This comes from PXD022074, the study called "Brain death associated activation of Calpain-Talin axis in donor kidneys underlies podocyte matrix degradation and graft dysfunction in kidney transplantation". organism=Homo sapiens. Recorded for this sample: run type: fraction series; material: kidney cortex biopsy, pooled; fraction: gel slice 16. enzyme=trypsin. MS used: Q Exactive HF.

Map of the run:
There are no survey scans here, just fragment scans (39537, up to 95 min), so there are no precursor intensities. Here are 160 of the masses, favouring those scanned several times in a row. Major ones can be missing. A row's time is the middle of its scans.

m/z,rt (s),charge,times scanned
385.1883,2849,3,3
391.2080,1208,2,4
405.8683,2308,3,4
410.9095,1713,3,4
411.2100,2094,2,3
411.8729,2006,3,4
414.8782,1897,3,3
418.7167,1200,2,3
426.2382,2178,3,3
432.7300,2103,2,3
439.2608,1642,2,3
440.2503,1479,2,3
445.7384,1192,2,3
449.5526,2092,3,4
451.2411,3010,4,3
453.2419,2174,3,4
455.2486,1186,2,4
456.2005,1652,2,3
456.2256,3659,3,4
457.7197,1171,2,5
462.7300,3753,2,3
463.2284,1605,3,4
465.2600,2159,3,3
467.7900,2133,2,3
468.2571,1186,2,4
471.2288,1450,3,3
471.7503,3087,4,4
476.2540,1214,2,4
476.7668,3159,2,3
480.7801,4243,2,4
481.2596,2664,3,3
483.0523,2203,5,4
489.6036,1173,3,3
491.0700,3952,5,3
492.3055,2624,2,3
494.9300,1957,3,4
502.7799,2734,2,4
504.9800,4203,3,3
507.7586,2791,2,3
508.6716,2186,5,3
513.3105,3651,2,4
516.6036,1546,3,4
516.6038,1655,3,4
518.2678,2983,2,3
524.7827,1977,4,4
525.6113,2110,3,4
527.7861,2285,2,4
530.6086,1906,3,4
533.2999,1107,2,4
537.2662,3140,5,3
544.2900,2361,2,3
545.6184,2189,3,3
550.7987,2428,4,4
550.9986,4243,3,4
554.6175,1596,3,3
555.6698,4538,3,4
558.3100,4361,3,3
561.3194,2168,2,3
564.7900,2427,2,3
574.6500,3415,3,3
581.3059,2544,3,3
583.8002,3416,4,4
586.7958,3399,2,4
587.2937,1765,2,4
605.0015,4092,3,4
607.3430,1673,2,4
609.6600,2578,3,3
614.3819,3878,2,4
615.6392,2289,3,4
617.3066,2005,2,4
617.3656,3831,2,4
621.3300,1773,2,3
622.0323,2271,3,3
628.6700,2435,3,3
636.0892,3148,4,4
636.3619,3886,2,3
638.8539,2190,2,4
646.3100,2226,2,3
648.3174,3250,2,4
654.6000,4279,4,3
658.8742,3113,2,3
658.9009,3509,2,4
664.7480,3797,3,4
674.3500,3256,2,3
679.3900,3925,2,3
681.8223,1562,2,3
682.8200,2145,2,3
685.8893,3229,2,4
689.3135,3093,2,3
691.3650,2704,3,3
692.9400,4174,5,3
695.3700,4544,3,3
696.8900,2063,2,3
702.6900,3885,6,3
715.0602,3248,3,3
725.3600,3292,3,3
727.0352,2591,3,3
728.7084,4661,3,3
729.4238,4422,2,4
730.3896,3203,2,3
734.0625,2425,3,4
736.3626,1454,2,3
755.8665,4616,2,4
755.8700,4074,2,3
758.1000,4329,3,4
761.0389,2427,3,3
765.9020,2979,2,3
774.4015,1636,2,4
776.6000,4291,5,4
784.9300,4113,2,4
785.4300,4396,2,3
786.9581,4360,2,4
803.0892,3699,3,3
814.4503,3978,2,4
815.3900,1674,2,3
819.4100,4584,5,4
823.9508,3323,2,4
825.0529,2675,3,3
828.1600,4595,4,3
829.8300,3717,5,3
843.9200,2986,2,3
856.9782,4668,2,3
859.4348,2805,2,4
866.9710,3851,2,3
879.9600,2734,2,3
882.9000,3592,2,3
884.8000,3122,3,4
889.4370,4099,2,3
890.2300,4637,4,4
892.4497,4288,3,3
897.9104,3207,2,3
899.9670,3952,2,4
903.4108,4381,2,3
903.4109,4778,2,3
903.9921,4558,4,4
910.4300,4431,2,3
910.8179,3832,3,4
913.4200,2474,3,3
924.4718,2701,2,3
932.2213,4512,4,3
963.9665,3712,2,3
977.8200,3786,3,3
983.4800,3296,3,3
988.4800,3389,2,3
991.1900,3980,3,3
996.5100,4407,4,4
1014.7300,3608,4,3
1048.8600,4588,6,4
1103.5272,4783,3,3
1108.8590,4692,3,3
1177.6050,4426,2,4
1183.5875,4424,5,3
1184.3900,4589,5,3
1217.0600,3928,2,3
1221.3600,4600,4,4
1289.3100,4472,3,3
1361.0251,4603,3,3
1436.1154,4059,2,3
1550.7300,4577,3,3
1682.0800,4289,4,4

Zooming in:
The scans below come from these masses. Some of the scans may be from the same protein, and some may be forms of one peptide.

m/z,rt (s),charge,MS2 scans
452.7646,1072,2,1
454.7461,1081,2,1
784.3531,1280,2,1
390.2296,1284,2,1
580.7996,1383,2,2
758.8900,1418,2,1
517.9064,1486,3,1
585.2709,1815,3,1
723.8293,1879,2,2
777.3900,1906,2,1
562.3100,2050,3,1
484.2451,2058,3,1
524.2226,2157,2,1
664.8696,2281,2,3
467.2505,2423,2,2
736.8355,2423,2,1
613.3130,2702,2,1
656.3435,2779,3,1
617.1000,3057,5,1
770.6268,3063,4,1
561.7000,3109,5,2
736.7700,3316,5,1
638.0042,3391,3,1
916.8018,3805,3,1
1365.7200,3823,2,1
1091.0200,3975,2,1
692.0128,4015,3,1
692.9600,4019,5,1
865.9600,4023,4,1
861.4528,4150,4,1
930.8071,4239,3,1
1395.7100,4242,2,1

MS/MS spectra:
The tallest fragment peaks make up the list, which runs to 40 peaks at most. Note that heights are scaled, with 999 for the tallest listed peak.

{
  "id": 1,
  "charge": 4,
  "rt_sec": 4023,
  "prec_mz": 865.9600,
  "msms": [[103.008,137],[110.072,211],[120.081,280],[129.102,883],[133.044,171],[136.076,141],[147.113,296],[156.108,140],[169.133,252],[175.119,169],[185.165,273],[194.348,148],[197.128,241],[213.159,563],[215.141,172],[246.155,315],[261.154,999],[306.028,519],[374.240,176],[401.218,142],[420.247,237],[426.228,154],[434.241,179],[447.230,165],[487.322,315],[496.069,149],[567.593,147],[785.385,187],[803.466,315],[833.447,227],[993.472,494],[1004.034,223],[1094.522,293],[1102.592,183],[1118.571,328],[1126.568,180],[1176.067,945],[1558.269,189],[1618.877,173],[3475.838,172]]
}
Possible peptides:
  LKDHM[+15.9949]LIPVSMSELEKVDGLLTC[+57.0215]C[+57.0215]SVLINK with an M+2 precursor (good)
  LKDHMLIPVSM[+15.9949]SELEKVDGLLTC[+57.0215]C[+57.0215]SVLINK with an M+2 precursor (speculative)
Protein: N(G),N(G)-dimethylarginine dimethylaminohydrolase 1 (DDAH1, O94760)
Labelled peaks for the first candidate:
147.113  y1
261.154  y2
374.240  y3
487.322  y4
833.447  y7
993.472  y8
1094.522  y9
434.241  b7++
1126.568  b20++
129.102  y1-H2O
110.072  H immonium
133.044  C(cam) immonium

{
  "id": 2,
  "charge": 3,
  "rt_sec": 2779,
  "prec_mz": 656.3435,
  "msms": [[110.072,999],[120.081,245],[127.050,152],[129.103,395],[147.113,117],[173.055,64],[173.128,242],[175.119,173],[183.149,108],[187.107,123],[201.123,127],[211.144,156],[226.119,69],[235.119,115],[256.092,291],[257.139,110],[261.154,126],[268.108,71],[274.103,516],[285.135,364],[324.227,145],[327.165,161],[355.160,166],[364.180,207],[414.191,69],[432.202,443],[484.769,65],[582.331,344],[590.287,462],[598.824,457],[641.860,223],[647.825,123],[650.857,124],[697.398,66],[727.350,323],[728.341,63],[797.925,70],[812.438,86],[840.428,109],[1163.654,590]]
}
Possible peptides:
  GDTVFFHPLLIHGSGQNK (firm)
Protein: Phytanoyl-CoA dioxygenase, peroxisomal (PHYH, O14832)
Labelled peaks:
147.113  y1
261.154  y2
590.287  y6
727.350  y7
364.180  y7++
840.428  y8
1163.654  y11
582.331  y11++
650.857  y12++
797.925  y14++
173.055  b2
274.103  b3
129.103  y1-H2O
641.860  y12-H2O++
256.092  b3-H2O
355.160  b4-H2O
173.128  internal TV-CO
183.149  internal PL-CO
201.123  internal TV
211.144  internal PL
235.119  internal HP
257.139  internal FH-CO
285.135  internal FH
324.227  internal PLL
432.202  internal FFH
110.072  H immonium
120.081  F immonium

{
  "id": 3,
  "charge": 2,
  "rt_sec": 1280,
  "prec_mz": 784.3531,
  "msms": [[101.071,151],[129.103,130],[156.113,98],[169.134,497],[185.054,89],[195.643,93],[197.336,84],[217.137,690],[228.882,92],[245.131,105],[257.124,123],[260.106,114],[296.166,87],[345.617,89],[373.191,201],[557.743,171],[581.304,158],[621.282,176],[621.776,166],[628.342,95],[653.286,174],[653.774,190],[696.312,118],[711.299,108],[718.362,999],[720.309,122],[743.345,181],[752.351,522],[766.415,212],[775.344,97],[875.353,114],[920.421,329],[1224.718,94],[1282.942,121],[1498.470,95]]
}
Possible peptides:
  IMQQM[+15.9949]SDHRYDK (firm)
Protein: N(G),N(G)-dimethylarginine dimethylaminohydrolase 1 (DDAH1, O94760)
Labelled peaks:
581.304  y4
718.362  y5
920.421  y7
245.131  b2
373.191  b3
711.299  b11++
129.103  y1-H2O
653.286  y10-H2O++
217.137  a2
752.351  p-CH4SO++
775.344  p-H2O++
257.124  internal QQ
260.106  internal MQ
101.071  Q immonium

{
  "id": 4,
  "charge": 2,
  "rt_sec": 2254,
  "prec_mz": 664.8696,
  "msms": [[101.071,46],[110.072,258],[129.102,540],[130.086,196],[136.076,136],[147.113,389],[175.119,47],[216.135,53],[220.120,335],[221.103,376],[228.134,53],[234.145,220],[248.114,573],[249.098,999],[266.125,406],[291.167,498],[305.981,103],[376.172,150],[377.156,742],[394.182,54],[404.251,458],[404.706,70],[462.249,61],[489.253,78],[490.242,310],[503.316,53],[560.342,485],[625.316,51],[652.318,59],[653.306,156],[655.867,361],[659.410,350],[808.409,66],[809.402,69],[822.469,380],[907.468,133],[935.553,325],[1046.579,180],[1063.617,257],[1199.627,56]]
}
Possible peptides:
  QHQLYVGVLGSK (firm)
Protein: N(G),N(G)-dimethylarginine dimethylaminohydrolase 1 (DDAH1, O94760)
Labelled peaks:
147.113  y1
234.145  y2
291.167  y3
404.251  y4
503.316  y5
560.342  y6
659.410  y7
822.469  y8
935.553  y9
1063.617  y10
266.125  b2
394.182  b3
129.102  y1-H2O
130.086  y1-NH3
216.135  y2-H2O
1046.579  y10-NH3
248.114  b2-H2O
249.098  b2-NH3
376.172  b3-H2O
377.156  b3-NH3
489.253  b4-H2O
490.242  b4-NH3
652.318  b5-H2O
653.306  b5-NH3
808.409  b7-H2O
809.402  b7-NH3
404.706  b7-H2O++
907.468  b8-H2O
101.071  a1
655.867  p-H2O++
110.072  H immonium
136.076  Y immonium

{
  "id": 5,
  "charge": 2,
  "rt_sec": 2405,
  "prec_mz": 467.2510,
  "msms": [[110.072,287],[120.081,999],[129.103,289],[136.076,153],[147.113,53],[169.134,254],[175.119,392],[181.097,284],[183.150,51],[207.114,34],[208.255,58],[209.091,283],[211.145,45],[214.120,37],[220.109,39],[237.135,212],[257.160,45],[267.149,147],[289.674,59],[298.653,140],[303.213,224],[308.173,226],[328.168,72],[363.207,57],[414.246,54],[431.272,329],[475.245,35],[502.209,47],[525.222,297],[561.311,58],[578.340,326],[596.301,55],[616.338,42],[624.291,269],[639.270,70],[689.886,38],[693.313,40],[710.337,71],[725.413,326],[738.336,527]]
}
Possible peptides:
  [-17.0265]-QPFFQKR (firm)
Protein: Protein SET (SET, Q01105) (or a close relative)
Labelled peaks:
175.119  y1
303.213  y2
431.272  y3
578.340  y4
289.674  y4++
725.413  y5
363.207  y5++
209.091  b2
414.246  y3-NH3
561.311  y4-NH3
181.097  a2
328.168  a3
257.160  internal QK
120.081  F immonium

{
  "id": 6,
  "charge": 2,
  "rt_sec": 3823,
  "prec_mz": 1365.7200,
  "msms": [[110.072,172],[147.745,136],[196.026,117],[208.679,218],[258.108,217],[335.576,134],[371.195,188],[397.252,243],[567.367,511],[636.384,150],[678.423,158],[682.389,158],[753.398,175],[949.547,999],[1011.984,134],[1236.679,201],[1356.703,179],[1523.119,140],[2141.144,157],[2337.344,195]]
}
Possible peptides:
  GAEILADTFKDYAVSTVPVADGLHLK (good)
Protein: N(G),N(G)-dimethylarginine dimethylaminohydrolase 1 (DDAH1, O94760)
Labelled peaks:
397.252  y3
567.367  y5
682.389  y6
949.547  y9
1236.679  y12
258.108  b3
371.195  b4
1356.703  p-H2O++
110.072  H immonium

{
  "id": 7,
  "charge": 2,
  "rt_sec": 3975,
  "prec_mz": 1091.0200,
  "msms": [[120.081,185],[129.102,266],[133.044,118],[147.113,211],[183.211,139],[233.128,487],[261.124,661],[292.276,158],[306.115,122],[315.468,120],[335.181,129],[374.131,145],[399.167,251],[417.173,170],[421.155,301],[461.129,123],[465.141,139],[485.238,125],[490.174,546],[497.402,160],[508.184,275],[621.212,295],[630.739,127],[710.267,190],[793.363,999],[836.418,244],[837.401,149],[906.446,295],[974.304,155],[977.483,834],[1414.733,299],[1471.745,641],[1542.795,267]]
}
Possible peptides:
  [+26.0157]-SFC[+57.0215]SMAGPNLIAIGSSESAQK (good)
Protein: N(G),N(G)-dimethylarginine dimethylaminohydrolase 1 (DDAH1, O94760)
Labelled peaks:
147.113  y1
793.363  y8
906.446  y9
977.483  y10
1414.733  y14
1471.745  y15
1542.795  y16
261.124  b2
421.155  b3
508.184  b4
710.267  b6
129.102  y1-H2O
490.174  b4-H2O
621.212  b5-H2O
233.128  a2
120.081  F immonium
133.044  C(cam) immonium

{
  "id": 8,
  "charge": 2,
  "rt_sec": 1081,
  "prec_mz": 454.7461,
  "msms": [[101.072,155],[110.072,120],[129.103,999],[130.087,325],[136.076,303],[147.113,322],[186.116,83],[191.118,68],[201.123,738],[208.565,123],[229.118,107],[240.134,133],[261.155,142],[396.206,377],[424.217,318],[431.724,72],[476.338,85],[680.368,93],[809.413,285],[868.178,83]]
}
Possible peptides:
  VEQKYNK (firm)
Protein: Protein SET (SET, Q01105) (or a close relative)
Labelled peaks:
147.113  y1
261.155  y2
424.217  y3
680.368  y5
809.413  y6
229.118  b2
129.103  y1-H2O
130.087  y1-NH3
396.206  y6-H2O++
201.123  a2
101.072  Q immonium
136.076  Y immonium

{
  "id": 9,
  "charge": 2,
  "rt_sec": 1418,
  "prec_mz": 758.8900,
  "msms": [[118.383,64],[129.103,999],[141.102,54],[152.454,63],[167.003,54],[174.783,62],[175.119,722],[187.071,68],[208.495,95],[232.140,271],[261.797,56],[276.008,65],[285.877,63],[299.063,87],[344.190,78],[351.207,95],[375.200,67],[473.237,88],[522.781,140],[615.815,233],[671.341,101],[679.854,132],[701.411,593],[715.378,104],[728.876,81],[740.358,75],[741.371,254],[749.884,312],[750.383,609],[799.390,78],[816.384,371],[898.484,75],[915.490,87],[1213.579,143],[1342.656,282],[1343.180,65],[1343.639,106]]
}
Possible peptides:
  SAKGEEVDVARAER (firm)
Protein: N(G),N(G)-dimethylarginine dimethylaminohydrolase 1 (DDAH1, O94760)
Labelled peaks:
175.119  y1
375.200  y3
701.411  y6
915.490  y8
522.781  y9++
615.815  y11++
679.854  y12++
715.378  y13++
344.190  b4
473.237  b5
816.384  b8
1342.656  b13
799.390  y7-NH3
898.484  y8-NH3
1213.579  y11-NH3
671.341  y12-NH3++
749.884  p-H2O++
750.383  p-NH3++
187.071  internal GE

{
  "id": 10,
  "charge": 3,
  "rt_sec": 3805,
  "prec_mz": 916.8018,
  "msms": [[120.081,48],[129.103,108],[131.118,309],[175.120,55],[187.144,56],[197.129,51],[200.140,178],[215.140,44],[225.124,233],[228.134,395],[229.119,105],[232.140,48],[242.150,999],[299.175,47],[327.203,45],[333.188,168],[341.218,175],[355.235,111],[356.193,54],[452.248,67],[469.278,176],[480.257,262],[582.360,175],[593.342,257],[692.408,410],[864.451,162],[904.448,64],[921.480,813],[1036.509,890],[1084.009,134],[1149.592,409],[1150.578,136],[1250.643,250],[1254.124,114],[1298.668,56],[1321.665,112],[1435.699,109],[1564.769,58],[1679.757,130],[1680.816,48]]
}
Possible peptides:
  LQLNIVEMKDENATLDGGDVLFTGR (firm)
Protein: N(G),N(G)-dimethylarginine dimethylaminohydrolase 1 (DDAH1, O94760)
Labelled peaks:
175.120  y1
232.140  y2
333.188  y3
480.257  y4
593.342  y5
692.408  y6
864.451  y8
921.480  y9
1036.509  y10
1149.592  y11
1250.643  y12
1321.665  y13
1435.699  y14
1564.769  y15
904.448  y17++
1084.009  y20++
1254.124  y23++
242.150  b2
355.235  b3
469.278  b4
582.360  b5
225.124  b2-NH3
452.248  b4-NH3
187.144  internal TL-CO
197.129  internal TL-H2O
200.140  internal LN-CO
215.140  internal TL
228.134  internal LN
229.119  internal VE
327.203  internal NIV
341.218  internal LNI
356.193  internal QLN
120.081  F immonium

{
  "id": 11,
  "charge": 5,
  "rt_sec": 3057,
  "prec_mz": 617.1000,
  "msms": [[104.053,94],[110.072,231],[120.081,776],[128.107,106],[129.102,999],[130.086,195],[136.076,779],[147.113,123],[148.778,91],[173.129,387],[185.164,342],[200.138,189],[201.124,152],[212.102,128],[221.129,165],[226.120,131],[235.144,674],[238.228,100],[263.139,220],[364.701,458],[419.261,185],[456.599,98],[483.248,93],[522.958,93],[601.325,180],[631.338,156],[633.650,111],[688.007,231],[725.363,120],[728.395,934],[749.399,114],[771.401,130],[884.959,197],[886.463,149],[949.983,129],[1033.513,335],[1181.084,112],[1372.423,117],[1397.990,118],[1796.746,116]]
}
Possible peptides:
  YVEC[+57.0215]FTGPNIMAMHTMLIN[+0.9840]KPPDSGKK with an M+1 precursor (speculative)
  YVEC[+57.0215]FTGPN[+0.9840]IMAMHTMLINKPPDSGKK with an M+1 precursor (speculative)
  YVEC[+57.0215]FTGPNIMAMHTMLINKPPDSGKK with an M+2 precursor (speculative)
Protein: Phytanoyl-CoA dioxygenase, peroxisomal (PHYH, O14832)
Labelled peaks for the first candidate:
147.113  y1
419.261  y4
631.338  y6
728.395  y7
364.701  y7++
884.959  y16++
263.139  b2
129.102  y1-H2O
130.086  y1-NH3
235.144  a2
212.102  internal PN
104.053  M immonium
110.072  H immonium
120.081  F immonium
136.076  Y immonium

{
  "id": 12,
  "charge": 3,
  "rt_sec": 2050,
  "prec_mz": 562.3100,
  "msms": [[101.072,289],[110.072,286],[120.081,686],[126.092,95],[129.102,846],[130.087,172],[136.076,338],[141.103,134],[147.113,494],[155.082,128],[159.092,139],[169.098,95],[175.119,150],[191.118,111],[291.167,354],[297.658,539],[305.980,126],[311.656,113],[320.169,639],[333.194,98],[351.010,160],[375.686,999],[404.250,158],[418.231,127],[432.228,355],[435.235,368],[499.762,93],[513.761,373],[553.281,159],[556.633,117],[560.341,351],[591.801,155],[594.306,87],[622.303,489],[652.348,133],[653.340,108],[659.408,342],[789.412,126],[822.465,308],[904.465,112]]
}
Compared with scan 4, the neutral mass is about 356.18 Da heavier. Recurring here: that scan's y1, y3, y4, y6, y7 and y8. Shifted by that mass: scan 4's b2 to 622.303 (b5 here).
Possible peptides:
  AERQHQLYVGVLGSK (firm)
Protein: N(G),N(G)-dimethylarginine dimethylaminohydrolase 1 (DDAH1, O94760)
Labelled peaks:
147.113  y1
291.167  y3
404.250  y4
560.341  y6
659.408  y7
822.465  y8
622.303  b5
311.656  b5++
375.686  b6++
432.228  b7++
513.761  b8++
591.801  b10++
129.102  y1-H2O
130.087  y1-NH3
594.306  a5
556.633  p-NH3+++
101.072  Q immonium
110.072  H immonium
136.076  Y immonium

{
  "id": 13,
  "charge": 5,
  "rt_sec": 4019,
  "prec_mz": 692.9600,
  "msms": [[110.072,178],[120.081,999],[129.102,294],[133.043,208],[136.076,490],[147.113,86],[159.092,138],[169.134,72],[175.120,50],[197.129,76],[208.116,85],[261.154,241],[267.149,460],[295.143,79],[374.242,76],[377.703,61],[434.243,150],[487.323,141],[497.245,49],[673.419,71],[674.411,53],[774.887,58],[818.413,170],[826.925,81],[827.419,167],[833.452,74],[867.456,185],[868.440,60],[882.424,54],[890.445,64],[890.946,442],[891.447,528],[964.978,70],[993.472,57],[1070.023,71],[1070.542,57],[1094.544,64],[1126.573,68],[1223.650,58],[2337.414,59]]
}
Possible peptides:
  LKDHM[+15.9949]LIPVSMSELEKVDGLLTC[+57.0215]C[+57.0215]SVLINK with an M+2 precursor (good)
Protein: N(G),N(G)-dimethylarginine dimethylaminohydrolase 1 (DDAH1, O94760)
Labelled peaks:
147.113  y1
261.154  y2
374.242  y3
487.323  y4
673.419  y6
833.452  y7
993.472  y8
497.245  y8++
1094.544  y9
377.703  b6++
434.243  b7++
1126.573  b20++
129.102  y1-H2O
110.072  H immonium
133.043  C(cam) immonium

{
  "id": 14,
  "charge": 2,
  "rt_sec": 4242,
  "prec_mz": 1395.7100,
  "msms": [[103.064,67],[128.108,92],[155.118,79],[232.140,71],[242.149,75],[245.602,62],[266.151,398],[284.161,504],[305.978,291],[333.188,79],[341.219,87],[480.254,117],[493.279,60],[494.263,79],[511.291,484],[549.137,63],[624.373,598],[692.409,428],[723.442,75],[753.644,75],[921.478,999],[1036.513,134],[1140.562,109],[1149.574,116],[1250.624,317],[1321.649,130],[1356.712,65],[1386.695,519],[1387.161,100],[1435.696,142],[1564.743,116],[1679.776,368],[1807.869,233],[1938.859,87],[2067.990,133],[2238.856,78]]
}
Compared with scan 10, the neutral mass is about 42.02 Da heavier. Recurring here: that scan's y6, y9, y10, y11, y12, y13, y14 and y15. Shifted by that mass: that scan's b4 to 511.291, b5 to 624.373.
Possible peptides:
  [+42.0106]-LQLNIVEMKDENATLDGGDVLFTGR (good)
Protein: N(G),N(G)-dimethylarginine dimethylaminohydrolase 1 (DDAH1, O94760)
Labelled peaks:
232.140  y2
333.188  y3
480.254  y4
692.409  y6
921.478  y9
1036.513  y10
1149.574  y11
1250.624  y12
1321.649  y13
1435.696  y14
1564.743  y15
1679.776  y16
1807.869  y17
2067.990  y19
1140.562  y21++
284.161  b2
511.291  b4
624.373  b5
723.442  b6
266.151  b2-H2O
493.279  b4-H2O
494.263  b4-NH3
128.108  a1
1386.695  p-H2O++
242.149  internal QL
341.219  internal LNI

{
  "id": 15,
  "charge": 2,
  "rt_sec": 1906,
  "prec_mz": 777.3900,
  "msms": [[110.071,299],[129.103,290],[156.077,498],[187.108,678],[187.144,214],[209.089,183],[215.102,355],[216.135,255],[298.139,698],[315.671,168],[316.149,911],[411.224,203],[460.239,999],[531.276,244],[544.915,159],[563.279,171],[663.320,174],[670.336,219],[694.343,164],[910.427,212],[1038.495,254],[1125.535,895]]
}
Possible peptides:
  DVTISKSEYAPSEK (firm)
Protein: Phytanoyl-CoA dioxygenase, peroxisomal (PHYH, O14832)
Labelled peaks:
460.239  y4
531.276  y5
694.343  y6
910.427  y8
1038.495  y9
1125.535  y10
563.279  y10++
670.336  y12++
215.102  b2
316.149  b3
129.103  y1-H2O
298.139  b3-H2O
411.224  b4-H2O
187.108  a2
216.135  internal SK

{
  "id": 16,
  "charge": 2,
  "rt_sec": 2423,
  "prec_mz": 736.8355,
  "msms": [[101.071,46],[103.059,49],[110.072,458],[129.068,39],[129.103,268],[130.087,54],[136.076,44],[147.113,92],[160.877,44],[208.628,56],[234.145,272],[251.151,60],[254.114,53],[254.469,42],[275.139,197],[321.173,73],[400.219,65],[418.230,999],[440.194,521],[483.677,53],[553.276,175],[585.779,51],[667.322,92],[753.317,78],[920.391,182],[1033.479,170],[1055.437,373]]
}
Possible peptides:
  [+26.0157]-EFHLNESGDPSSK (good)
Protein: Protein SET (SET, Q01105) (or a close relative)
Labelled peaks:
147.113  y1
234.145  y2
321.173  y3
418.230  y4
920.391  y9
1033.479  y10
585.779  y11++
440.194  b3
553.276  b4
667.322  b5
1055.437  b9
129.103  y1-H2O
130.087  y1-NH3
400.219  y4-H2O
275.139  a2
251.151  internal HL
110.072  H immonium

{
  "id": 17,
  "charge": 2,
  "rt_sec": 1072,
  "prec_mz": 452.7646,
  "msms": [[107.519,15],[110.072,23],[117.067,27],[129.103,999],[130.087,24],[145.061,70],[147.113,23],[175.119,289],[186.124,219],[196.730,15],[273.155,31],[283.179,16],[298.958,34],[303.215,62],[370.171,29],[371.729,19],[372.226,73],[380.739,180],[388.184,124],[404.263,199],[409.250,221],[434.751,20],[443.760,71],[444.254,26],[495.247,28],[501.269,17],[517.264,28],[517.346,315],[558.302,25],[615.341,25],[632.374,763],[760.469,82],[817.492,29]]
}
Possible peptides:
  SGKDLTKR (firm)
Protein: Protein SET (SET, Q01105)
Labelled peaks:
175.119  y1
303.215  y2
404.263  y3
517.346  y4
632.374  y5
760.469  y6
380.739  y6++
817.492  y7
409.250  y7++
145.061  b2
273.155  b3
388.184  b4
501.269  b5
615.341  y5-NH3
371.729  y6-H2O++
372.226  y6-NH3++
370.171  b4-H2O
117.067  a2
443.760  p-H2O++
444.254  p-NH3++
186.124  internal GK

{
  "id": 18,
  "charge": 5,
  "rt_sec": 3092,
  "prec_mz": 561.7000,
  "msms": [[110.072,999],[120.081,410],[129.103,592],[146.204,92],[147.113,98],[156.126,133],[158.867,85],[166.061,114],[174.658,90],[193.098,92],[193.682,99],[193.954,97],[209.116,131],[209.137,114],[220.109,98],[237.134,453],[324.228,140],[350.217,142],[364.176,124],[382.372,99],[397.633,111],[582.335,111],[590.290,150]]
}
Possible peptides:
  VHLVMEKGDTVFFHPLLIHGSGQNK with an M+1 precursor (good)
Protein: Phytanoyl-CoA dioxygenase, peroxisomal (PHYH, O14832)
Labelled peaks:
147.113  y1
590.290  y6
364.176  y7++
582.335  y11++
237.134  b2
350.217  b3
129.103  y1-H2O
209.137  a2
324.228  internal PLL
110.072  H immonium
120.081  F immonium

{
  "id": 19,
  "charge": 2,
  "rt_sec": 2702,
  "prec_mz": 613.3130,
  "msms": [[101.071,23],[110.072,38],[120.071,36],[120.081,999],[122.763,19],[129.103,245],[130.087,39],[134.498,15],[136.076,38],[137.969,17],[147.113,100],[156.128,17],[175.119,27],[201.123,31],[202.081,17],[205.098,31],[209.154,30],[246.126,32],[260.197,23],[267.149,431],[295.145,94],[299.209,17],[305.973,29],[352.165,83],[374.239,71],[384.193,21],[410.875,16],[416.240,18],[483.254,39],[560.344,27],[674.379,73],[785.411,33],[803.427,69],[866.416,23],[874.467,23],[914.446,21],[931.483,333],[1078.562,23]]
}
Possible peptides:
  FFGAENSVNLK (firm)
Protein: Phytanoyl-CoA dioxygenase, peroxisomal (PHYH, O14832)
Labelled peaks:
147.113  y1
260.197  y2
374.239  y3
560.344  y5
674.379  y6
803.427  y7
874.467  y8
931.483  y9
1078.562  y10
295.145  b2
352.165  b3
129.103  y1-H2O
130.087  y1-NH3
785.411  y7-H2O
914.446  y9-NH3
267.149  a2
202.081  internal NS
205.098  internal FG
120.081  F immonium

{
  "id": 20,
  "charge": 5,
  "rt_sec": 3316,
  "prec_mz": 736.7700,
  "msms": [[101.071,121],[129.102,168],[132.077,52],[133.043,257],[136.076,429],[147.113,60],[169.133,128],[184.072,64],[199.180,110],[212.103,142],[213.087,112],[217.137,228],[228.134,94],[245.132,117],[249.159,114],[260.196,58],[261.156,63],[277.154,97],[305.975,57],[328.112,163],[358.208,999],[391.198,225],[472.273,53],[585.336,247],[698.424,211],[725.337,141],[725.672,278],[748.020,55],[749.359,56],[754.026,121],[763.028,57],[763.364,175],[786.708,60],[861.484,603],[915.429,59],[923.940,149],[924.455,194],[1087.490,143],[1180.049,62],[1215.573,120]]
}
Possible peptides:
  IMQQMSDHRYDKLTVPDDIAANC[+57.0215]IYLNIPNK with an M+3 precursor (fair)
  IMQQ[+0.9840]MSDHRYDKLTVPDDIAANC[+57.0215]IYLNIPNK with an M+2 precursor (speculative)
  IMQ[+0.9840]QMSDHRYDKLTVPDDIAANC[+57.0215]IYLNIPNK with an M+2 precursor (speculative)
  IMQQMSDHRYDKLTVPDDIAAN[+0.9840]C[+57.0215]IYLNIPNK with an M+2 precursor (speculative)
Protein: N(G),N(G)-dimethylarginine dimethylaminohydrolase 1 (DDAH1, O94760)
Labelled peaks for the first candidate:
147.113  y1
261.156  y2
358.208  y3
585.336  y5
698.424  y6
861.484  y7
245.132  b2
923.940  b15++
1087.490  b18++
725.337  b18+++
763.028  b19+++
786.708  b20+++
129.102  y1-H2O
915.429  b15-NH3++
217.137  a2
212.103  internal PN
213.087  internal PD
228.134  internal LN
249.159  internal IY-CO
277.154  internal IY
328.112  internal PDD
391.198  internal YLN
101.071  Q immonium
133.043  C(cam) immonium
136.076  Y immonium
725.672  b18+++ 13C
763.364  b19+++ 13C

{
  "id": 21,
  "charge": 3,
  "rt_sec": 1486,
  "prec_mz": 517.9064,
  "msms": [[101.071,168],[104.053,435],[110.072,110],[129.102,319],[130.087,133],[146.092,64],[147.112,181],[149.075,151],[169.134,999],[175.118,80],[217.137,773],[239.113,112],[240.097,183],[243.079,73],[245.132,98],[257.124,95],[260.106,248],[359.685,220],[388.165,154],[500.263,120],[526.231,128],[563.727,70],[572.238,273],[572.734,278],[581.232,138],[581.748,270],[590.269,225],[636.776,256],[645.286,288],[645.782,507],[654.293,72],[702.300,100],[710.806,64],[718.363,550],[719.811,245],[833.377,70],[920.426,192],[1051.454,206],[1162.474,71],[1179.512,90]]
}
Against scan 3, the neutral mass is about 15.99 Da lighter. Recurring here: that scan's b2, y5 and y7.
Possible peptides:
  IMQQMSDHRYDK (firm)
Protein: N(G),N(G)-dimethylarginine dimethylaminohydrolase 1 (DDAH1, O94760)
Labelled peaks:
147.112  y1
718.363  y5
359.685  y5++
833.377  y6
920.426  y7
1051.454  y8
526.231  y8++
1179.512  y9
590.269  y9++
654.293  y10++
719.811  y11++
245.132  b2
645.782  b10++
129.102  y1-H2O
130.087  y1-NH3
1162.474  y9-NH3
581.748  y9-NH3++
645.286  y10-H2O++
710.806  y11-H2O++
702.300  b6-NH3
636.776  b10-H2O++
217.137  a2
257.124  internal QQ
260.106  internal MQ
388.165  internal MQQ
101.071  Q immonium
104.053  M immonium
110.072  H immonium

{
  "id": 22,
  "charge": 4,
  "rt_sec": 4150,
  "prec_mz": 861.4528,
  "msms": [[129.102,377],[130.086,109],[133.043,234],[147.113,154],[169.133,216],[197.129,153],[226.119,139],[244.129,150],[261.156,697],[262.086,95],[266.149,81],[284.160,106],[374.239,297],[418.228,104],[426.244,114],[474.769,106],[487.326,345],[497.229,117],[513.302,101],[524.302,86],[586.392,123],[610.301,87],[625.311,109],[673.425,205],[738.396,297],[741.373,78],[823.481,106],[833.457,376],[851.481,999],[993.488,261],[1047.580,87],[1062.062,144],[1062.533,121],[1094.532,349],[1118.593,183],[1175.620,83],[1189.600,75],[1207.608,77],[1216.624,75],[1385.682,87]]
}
Possible peptides:
  LKDHMLIPVSMSELEKVDGLLTC[+57.0215]C[+57.0215]SVLINK (firm)
Protein: N(G),N(G)-dimethylarginine dimethylaminohydrolase 1 (DDAH1, O94760)
Labelled peaks:
147.113  y1
261.156  y2
374.239  y3
487.326  y4
586.392  y5
673.425  y6
833.457  y7
993.488  y8
1094.532  y9
1207.608  y10
625.311  b5
738.396  b6
851.481  b7
426.244  b7++
474.769  b8++
524.302  b9++
741.373  b13++
1118.593  b20++
1385.682  b24++
129.102  y1-H2O
130.086  y1-NH3
244.129  y2-NH3
1189.600  y10-H2O
823.481  a7
169.133  internal PV-CO
197.129  internal PV
262.086  internal TC[+57.0215]
266.149  internal PVS-H2O
284.160  internal PVS
133.043  C(cam) immonium

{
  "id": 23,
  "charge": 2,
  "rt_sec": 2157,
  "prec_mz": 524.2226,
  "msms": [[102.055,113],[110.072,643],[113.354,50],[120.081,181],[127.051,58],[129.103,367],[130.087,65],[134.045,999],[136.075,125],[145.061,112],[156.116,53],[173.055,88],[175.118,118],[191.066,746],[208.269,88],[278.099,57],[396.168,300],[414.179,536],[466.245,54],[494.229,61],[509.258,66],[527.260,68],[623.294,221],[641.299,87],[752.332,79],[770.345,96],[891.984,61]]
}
Possible peptides:
  EFHLNESGD (firm)
Protein: Protein SET (SET, Q01105) (or a close relative)
Labelled peaks:
134.045  y1
191.066  y2
278.099  y3
414.179  b3
527.260  b4
641.299  b5
770.345  b6
173.055  y2-H2O
396.168  b3-H2O
623.294  b5-H2O
752.332  b6-H2O
102.055  a1
127.051  internal SG-H2O
145.061  internal SG
110.072  H immonium
120.081  F immonium

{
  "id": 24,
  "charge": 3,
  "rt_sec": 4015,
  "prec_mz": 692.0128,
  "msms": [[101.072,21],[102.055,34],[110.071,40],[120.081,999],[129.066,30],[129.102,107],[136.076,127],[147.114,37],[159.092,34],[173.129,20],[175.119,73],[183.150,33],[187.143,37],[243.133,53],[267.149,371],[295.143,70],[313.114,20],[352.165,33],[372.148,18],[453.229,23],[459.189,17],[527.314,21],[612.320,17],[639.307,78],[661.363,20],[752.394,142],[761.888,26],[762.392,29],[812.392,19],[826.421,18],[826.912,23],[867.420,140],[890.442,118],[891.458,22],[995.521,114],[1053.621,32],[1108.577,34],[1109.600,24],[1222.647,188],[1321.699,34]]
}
Relative to scan 19, this peptide measures about 848.41 Da heavier. Shared peaks include that scan's b2 and b3. Moved by the same mass: that scan's y1 to 995.521 (y7 here), y2 to 1108.577 (y8 here), y3 to 1222.647 (y9 here).
Possible peptides:
  FFGAENSVNLKDIWMFR (firm)
Protein: Phytanoyl-CoA dioxygenase, peroxisomal (PHYH, O14832)
Labelled peaks:
175.119  y1
453.229  y3
639.307  y4
752.394  y5
867.420  y6
995.521  y7
1108.577  y8
1222.647  y9
1321.699  y10
661.363  y10++
761.888  y12++
826.421  y13++
890.442  y15++
295.143  b2
352.165  b3
267.149  a2
101.072  internal GA-CO
129.066  internal GA
102.055  E immonium
120.081  F immonium
159.092  W immonium
762.392  y12++ 13C

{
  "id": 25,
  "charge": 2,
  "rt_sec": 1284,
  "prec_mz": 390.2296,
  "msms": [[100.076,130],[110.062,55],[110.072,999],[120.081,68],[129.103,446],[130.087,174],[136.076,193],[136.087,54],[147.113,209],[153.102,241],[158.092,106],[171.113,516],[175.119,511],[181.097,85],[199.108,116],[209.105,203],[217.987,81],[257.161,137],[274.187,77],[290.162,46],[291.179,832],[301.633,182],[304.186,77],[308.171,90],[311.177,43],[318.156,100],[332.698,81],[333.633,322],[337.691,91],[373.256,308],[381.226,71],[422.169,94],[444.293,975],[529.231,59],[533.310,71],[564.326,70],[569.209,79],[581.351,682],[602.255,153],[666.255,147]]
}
Possible peptides:
  [+26.0157]-ATHAVVR (good)
Protein: N(G),N(G)-dimethylarginine dimethylaminohydrolase 1 (DDAH1, O94760)
Labelled peaks:
175.119  y1
274.187  y2
373.256  y3
444.293  y4
581.351  y5
291.179  y5++
199.108  b2
158.092  y1-NH3
257.161  y2-NH3
564.326  y5-NH3
332.698  y6-H2O++
181.097  b2-H2O
318.156  b3-H2O
171.113  a2
308.171  a3
381.226  p-H2O++
209.105  internal HA
110.072  H immonium

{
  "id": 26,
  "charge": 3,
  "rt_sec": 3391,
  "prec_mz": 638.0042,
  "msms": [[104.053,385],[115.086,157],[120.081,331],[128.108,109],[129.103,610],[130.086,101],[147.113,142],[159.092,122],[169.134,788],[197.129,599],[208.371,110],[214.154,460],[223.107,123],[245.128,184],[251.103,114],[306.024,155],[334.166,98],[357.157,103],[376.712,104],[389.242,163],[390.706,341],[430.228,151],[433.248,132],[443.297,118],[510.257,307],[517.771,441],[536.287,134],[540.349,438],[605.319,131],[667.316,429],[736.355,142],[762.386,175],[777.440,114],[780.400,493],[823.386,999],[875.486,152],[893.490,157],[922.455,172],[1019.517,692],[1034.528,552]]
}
Possible peptides:
  [+42.0106]-LKDHMLIPVSMSELEK (fair)
Protein: N(G),N(G)-dimethylarginine dimethylaminohydrolase 1 (DDAH1, O94760), if the peptide is right
Labelled peaks:
147.113  y1
389.242  y3
605.319  y5
736.355  y6
823.386  y7
922.455  y8
1019.517  y9
510.257  y9++
536.287  b4
667.316  b5
334.166  b5++
780.400  b6
390.706  b6++
893.490  b7
762.386  b13++
129.103  y1-H2O
130.086  y1-NH3
875.486  b7-H2O
128.108  a1
169.134  internal PV-CO
197.129  internal PV
104.053  M immonium

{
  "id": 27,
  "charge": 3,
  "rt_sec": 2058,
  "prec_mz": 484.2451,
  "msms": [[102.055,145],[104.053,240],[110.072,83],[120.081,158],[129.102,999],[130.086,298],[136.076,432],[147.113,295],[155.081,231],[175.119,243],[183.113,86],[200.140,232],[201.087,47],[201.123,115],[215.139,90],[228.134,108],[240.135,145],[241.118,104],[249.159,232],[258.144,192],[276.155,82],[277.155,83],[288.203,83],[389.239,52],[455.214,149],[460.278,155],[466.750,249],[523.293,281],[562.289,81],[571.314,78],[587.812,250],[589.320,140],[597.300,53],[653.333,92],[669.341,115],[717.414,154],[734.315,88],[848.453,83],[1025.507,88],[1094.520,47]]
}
Possible peptides:
  KEVDMMKEALEK (good)
Protein: N(G),N(G)-dimethylarginine dimethylaminohydrolase 1 (DDAH1, O94760)
Labelled peaks:
147.113  y1
276.155  y2
389.239  y3
460.278  y4
589.320  y5
717.414  y6
848.453  y7
1094.520  y9
597.300  y10++
258.144  b2
734.315  b6
129.102  y1-H2O
130.086  y1-NH3
571.314  y5-H2O
240.135  b2-H2O
241.118  b2-NH3
455.214  b4-NH3
102.055  E immonium
104.053  M immonium

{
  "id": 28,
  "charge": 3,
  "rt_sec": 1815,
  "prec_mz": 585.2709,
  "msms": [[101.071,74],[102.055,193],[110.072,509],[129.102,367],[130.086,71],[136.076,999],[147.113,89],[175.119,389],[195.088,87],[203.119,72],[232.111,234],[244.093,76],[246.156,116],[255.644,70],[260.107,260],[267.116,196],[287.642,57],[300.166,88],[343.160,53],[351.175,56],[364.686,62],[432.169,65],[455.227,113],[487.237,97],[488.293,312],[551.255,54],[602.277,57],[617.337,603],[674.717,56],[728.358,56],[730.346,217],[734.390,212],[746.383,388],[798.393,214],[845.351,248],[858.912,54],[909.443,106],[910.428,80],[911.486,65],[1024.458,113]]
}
Possible peptides:
  M[+15.9949]FHGIQDYEENKAR (firm)
Protein: Phytanoyl-CoA dioxygenase, peroxisomal (PHYH, O14832)
Labelled peaks:
175.119  y1
246.156  y2
488.293  y4
617.337  y5
746.383  y6
909.443  y7
455.227  y7++
1024.458  y8
487.237  y12+++
432.169  b3
602.277  b5
730.346  b6
845.351  b7
300.166  y5-H2O++
728.358  y6-H2O
364.686  y6-H2O++
267.116  a2
195.088  internal HG
244.093  internal QD
101.071  Q immonium
102.055  E immonium
110.072  H immonium
136.076  Y immonium

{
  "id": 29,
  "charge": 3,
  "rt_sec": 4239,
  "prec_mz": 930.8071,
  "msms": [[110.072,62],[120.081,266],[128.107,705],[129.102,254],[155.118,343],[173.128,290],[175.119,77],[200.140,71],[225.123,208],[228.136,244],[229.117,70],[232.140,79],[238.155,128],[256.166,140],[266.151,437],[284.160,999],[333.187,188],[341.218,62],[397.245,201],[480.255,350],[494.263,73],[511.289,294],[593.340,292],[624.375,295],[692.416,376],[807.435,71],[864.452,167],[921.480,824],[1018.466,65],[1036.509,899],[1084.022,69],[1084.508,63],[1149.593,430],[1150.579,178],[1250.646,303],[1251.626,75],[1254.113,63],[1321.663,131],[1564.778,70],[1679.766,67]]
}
Same neutral mass as scan 14, at another charge and at about the same time. Shared peaks include scan 14's y4, y6, y9, y10, y11, y12, y13 and y16.
Possible peptides:
  [+42.0106]-LQLNIVEMKDENATLDGGDVLFTGR (good)
Protein: N(G),N(G)-dimethylarginine dimethylaminohydrolase 1 (DDAH1, O94760)
Labelled peaks:
175.119  y1
232.140  y2
333.187  y3
480.255  y4
593.340  y5
692.416  y6
807.435  y7
864.452  y8
921.480  y9
1036.509  y10
1149.593  y11
1250.646  y12
1321.663  y13
1564.778  y15
1679.766  y16
1084.022  y20++
1254.113  y23++
284.160  b2
397.245  b3
511.289  b4
624.375  b5
266.151  b2-H2O
494.263  b4-NH3
128.107  a1
256.166  a2
200.140  internal LN-CO
228.136  internal LN
229.117  internal VE
341.218  internal LNI
120.081  F immonium

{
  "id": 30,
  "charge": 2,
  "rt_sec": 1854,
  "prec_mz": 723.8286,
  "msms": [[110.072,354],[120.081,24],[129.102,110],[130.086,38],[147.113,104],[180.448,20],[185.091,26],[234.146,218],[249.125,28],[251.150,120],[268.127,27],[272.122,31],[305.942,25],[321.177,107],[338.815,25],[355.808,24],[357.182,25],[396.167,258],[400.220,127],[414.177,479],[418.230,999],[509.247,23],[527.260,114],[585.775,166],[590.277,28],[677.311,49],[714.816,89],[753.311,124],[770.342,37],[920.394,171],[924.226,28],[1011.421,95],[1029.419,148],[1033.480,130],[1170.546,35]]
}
Compared with scan 16, the neutral mass is about 26.01 Da lighter. The peaks in common include that scan's y1, y2, y3, y4, y9, y10 and y11++. Shifted by that mass: scan 16's b3 to 414.177, b4 to 527.260, b9 to 1029.419.
Possible peptides:
  EFHLNESGDPSSK (firm)
Protein: Protein SET (SET, Q01105) (or a close relative)
Labelled peaks:
147.113  y1
234.146  y2
321.177  y3
418.230  y4
590.277  y6
677.311  y7
920.394  y9
1033.480  y10
1170.546  y11
585.775  y11++
414.177  b3
527.260  b4
770.342  b6
1029.419  b9
129.102  y1-H2O
130.086  y1-NH3
400.220  y4-H2O
396.167  b3-H2O
509.247  b4-H2O
753.311  b6-NH3
1011.421  b9-H2O
249.125  a2
714.816  p-H2O++
185.091  internal PS
251.150  internal HL
272.122  internal PSS
110.072  H immonium
120.081  F immonium

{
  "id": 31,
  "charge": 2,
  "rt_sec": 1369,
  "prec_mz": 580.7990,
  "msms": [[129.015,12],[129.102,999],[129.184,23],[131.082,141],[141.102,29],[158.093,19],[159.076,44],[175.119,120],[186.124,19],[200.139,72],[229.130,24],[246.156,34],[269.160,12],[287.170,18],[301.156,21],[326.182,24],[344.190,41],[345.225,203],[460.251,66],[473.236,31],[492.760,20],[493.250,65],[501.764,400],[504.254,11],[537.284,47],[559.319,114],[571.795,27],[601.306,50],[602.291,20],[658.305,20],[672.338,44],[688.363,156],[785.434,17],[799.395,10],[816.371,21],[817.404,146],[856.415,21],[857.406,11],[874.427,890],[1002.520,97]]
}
Relative to scan 9, the neutral mass is about 356.18 Da lighter. Shared peaks include that scan's b4, b5, b8 and y1. Shifted by that mass, divided by the ion's charge: that scan's y6 to 345.225 (y3 here), y8 to 559.319 (y5 here), y12++ to 501.764 (y9++ here), y13++ to 537.284 (y10++ here).
Possible peptides:
  SAKGEEVDVAR (firm)
Protein: N(G),N(G)-dimethylarginine dimethylaminohydrolase 1 (DDAH1, O94760)
Labelled peaks:
175.119  y1
246.156  y2
345.225  y3
460.251  y4
559.319  y5
688.363  y6
817.404  y7
874.427  y8
1002.520  y9
501.764  y9++
537.284  y10++
159.076  b2
287.170  b3
344.190  b4
473.236  b5
816.371  b8
158.093  y1-NH3
229.130  y2-NH3
799.395  y7-H2O
856.415  y8-H2O
857.406  y8-NH3
492.760  y9-H2O++
493.250  y9-NH3++
269.160  b3-H2O
326.182  b4-H2O
131.082  a2
571.795  p-H2O++
186.124  internal KG
200.139  internal AK

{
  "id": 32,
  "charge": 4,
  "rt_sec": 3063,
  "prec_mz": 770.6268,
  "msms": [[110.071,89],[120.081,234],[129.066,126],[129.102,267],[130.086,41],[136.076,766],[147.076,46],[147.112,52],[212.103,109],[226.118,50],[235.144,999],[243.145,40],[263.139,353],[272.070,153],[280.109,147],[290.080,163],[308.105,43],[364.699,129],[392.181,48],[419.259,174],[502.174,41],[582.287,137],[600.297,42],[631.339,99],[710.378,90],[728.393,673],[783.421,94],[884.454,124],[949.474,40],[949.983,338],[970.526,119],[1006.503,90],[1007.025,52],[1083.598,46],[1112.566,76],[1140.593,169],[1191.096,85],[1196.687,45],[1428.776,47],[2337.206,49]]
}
Possible peptides:
  YVEC[+57.0215]FTGPNIMAMHTMLINKPPDSGKK (firm)
Protein: Phytanoyl-CoA dioxygenase, peroxisomal (PHYH, O14832)
Labelled peaks:
147.112  y1
419.259  y4
631.339  y6
728.393  y7
364.699  y7++
970.526  y9
1083.598  y10
1196.687  y11
1428.776  y13
783.421  y14++
884.454  y16++
949.983  y17++
1140.593  y21++
1191.096  y22++
263.139  b2
392.181  b3
129.102  y1-H2O
130.086  y1-NH3
710.378  y7-H2O
235.144  a2
212.103  internal PN
243.145  internal NK
272.070  internal EC[+57.0215]-H2O
280.109  internal C[+57.0215]F-CO
290.080  internal EC[+57.0215]
308.105  internal C[+57.0215]F
582.287  internal PPDSGK
110.071  H immonium
120.081  F immonium
136.076  Y immonium

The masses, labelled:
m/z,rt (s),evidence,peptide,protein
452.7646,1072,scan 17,SGKDLTKR,SET
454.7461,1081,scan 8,VEQKYNK,SET (or a close relative)
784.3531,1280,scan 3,IMQQM[+15.9949]SDHRYDK,DDAH1
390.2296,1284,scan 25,[+26.0157]-ATHAVVR,DDAH1
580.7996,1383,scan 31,SAKGEEVDVAR,DDAH1
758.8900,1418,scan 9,SAKGEEVDVARAER,DDAH1
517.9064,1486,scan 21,IMQQMSDHRYDK,DDAH1
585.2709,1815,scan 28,M[+15.9949]FHGIQDYEENKAR,PHYH
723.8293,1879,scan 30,EFHLNESGDPSSK,SET (or a close relative)
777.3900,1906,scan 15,DVTISKSEYAPSEK,PHYH
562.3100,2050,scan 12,AERQHQLYVGVLGSK,DDAH1
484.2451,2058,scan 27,KEVDMMKEALEK,DDAH1
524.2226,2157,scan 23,EFHLNESGD,SET (or a close relative)
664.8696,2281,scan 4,QHQLYVGVLGSK,DDAH1
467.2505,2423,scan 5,[-17.0265]-QPFFQKR,SET (or a close relative)
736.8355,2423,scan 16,[+26.0157]-EFHLNESGDPSSK,SET (or a close relative)
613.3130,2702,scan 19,FFGAENSVNLK,PHYH
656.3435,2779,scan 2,GDTVFFHPLLIHGSGQNK,PHYH
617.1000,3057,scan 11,YVEC[+57.0215]FTGPNIMAMHTMLIN[+0.9840]KPPDSGKK with an M+1 precursor (uncertain),PHYH
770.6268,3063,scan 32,YVEC[+57.0215]FTGPNIMAMHTMLINKPPDSGKK,PHYH
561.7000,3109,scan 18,VHLVMEKGDTVFFHPLLIHGSGQNK with an M+1 precursor,PHYH
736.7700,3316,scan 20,IMQQMSDHRYDKLTVPDDIAANC[+57.0215]IYLNIPNK with an M+3 precursor (uncertain),DDAH1
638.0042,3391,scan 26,[+42.0106]-LKDHMLIPVSMSELEK (uncertain),"DDAH1, if the peptide is right"
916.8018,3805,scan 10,LQLNIVEMKDENATLDGGDVLFTGR,DDAH1
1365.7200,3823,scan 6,GAEILADTFKDYAVSTVPVADGLHLK,DDAH1
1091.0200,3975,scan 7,[+26.0157]-SFC[+57.0215]SMAGPNLIAIGSSESAQK,DDAH1
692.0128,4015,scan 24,FFGAENSVNLKDIWMFR,PHYH
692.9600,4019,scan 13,LKDHM[+15.9949]LIPVSMSELEKVDGLLTC[+57.0215]C[+57.0215]SVLINK with an M+2 precursor,DDAH1
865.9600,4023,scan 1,LKDHM[+15.9949]LIPVSMSELEKVDGLLTC[+57.0215]C[+57.0215]SVLINK with an M+2 precursor (site uncertain),DDAH1
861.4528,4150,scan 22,LKDHMLIPVSMSELEKVDGLLTC[+57.0215]C[+57.0215]SVLINK,DDAH1
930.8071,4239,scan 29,[+42.0106]-LQLNIVEMKDENATLDGGDVLFTGR,DDAH1
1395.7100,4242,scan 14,[+42.0106]-LQLNIVEMKDENATLDGGDVLFTGR,DDAH1

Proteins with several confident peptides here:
- Scans 1, 3, 4, 6, 7, 9, 10, 12, 13, 14, 20, 21, 22, 25, 27, 29 and 31: 12 peptides of N(G),N(G)-dimethylarginine dimethylaminohydrolase 1 (DDAH1, O94760). These scans cover residues 13-19, 32-57, 100-136, 150-196, 200-230 and 252-281 of its 285 residues. Scan 26 may belong here too.
- Scans 2, 11, 15, 18, 19, 24, 28 and 32: 7 peptides of Phytanoyl-CoA dioxygenase, peroxisomal (PHYH, O14832). These scans cover residues 103-116, 142-168, 232-270 and 311-327 of its 338 residues.
- Scans 5, 8, 16, 17, 23 and 30: 5 peptides of Protein SET (SET, Q01105). These scans cover residues 69-75, 78-84, 155-167 and 175-182 of its 290 residues. 4 of the peptides could also come from a close relative.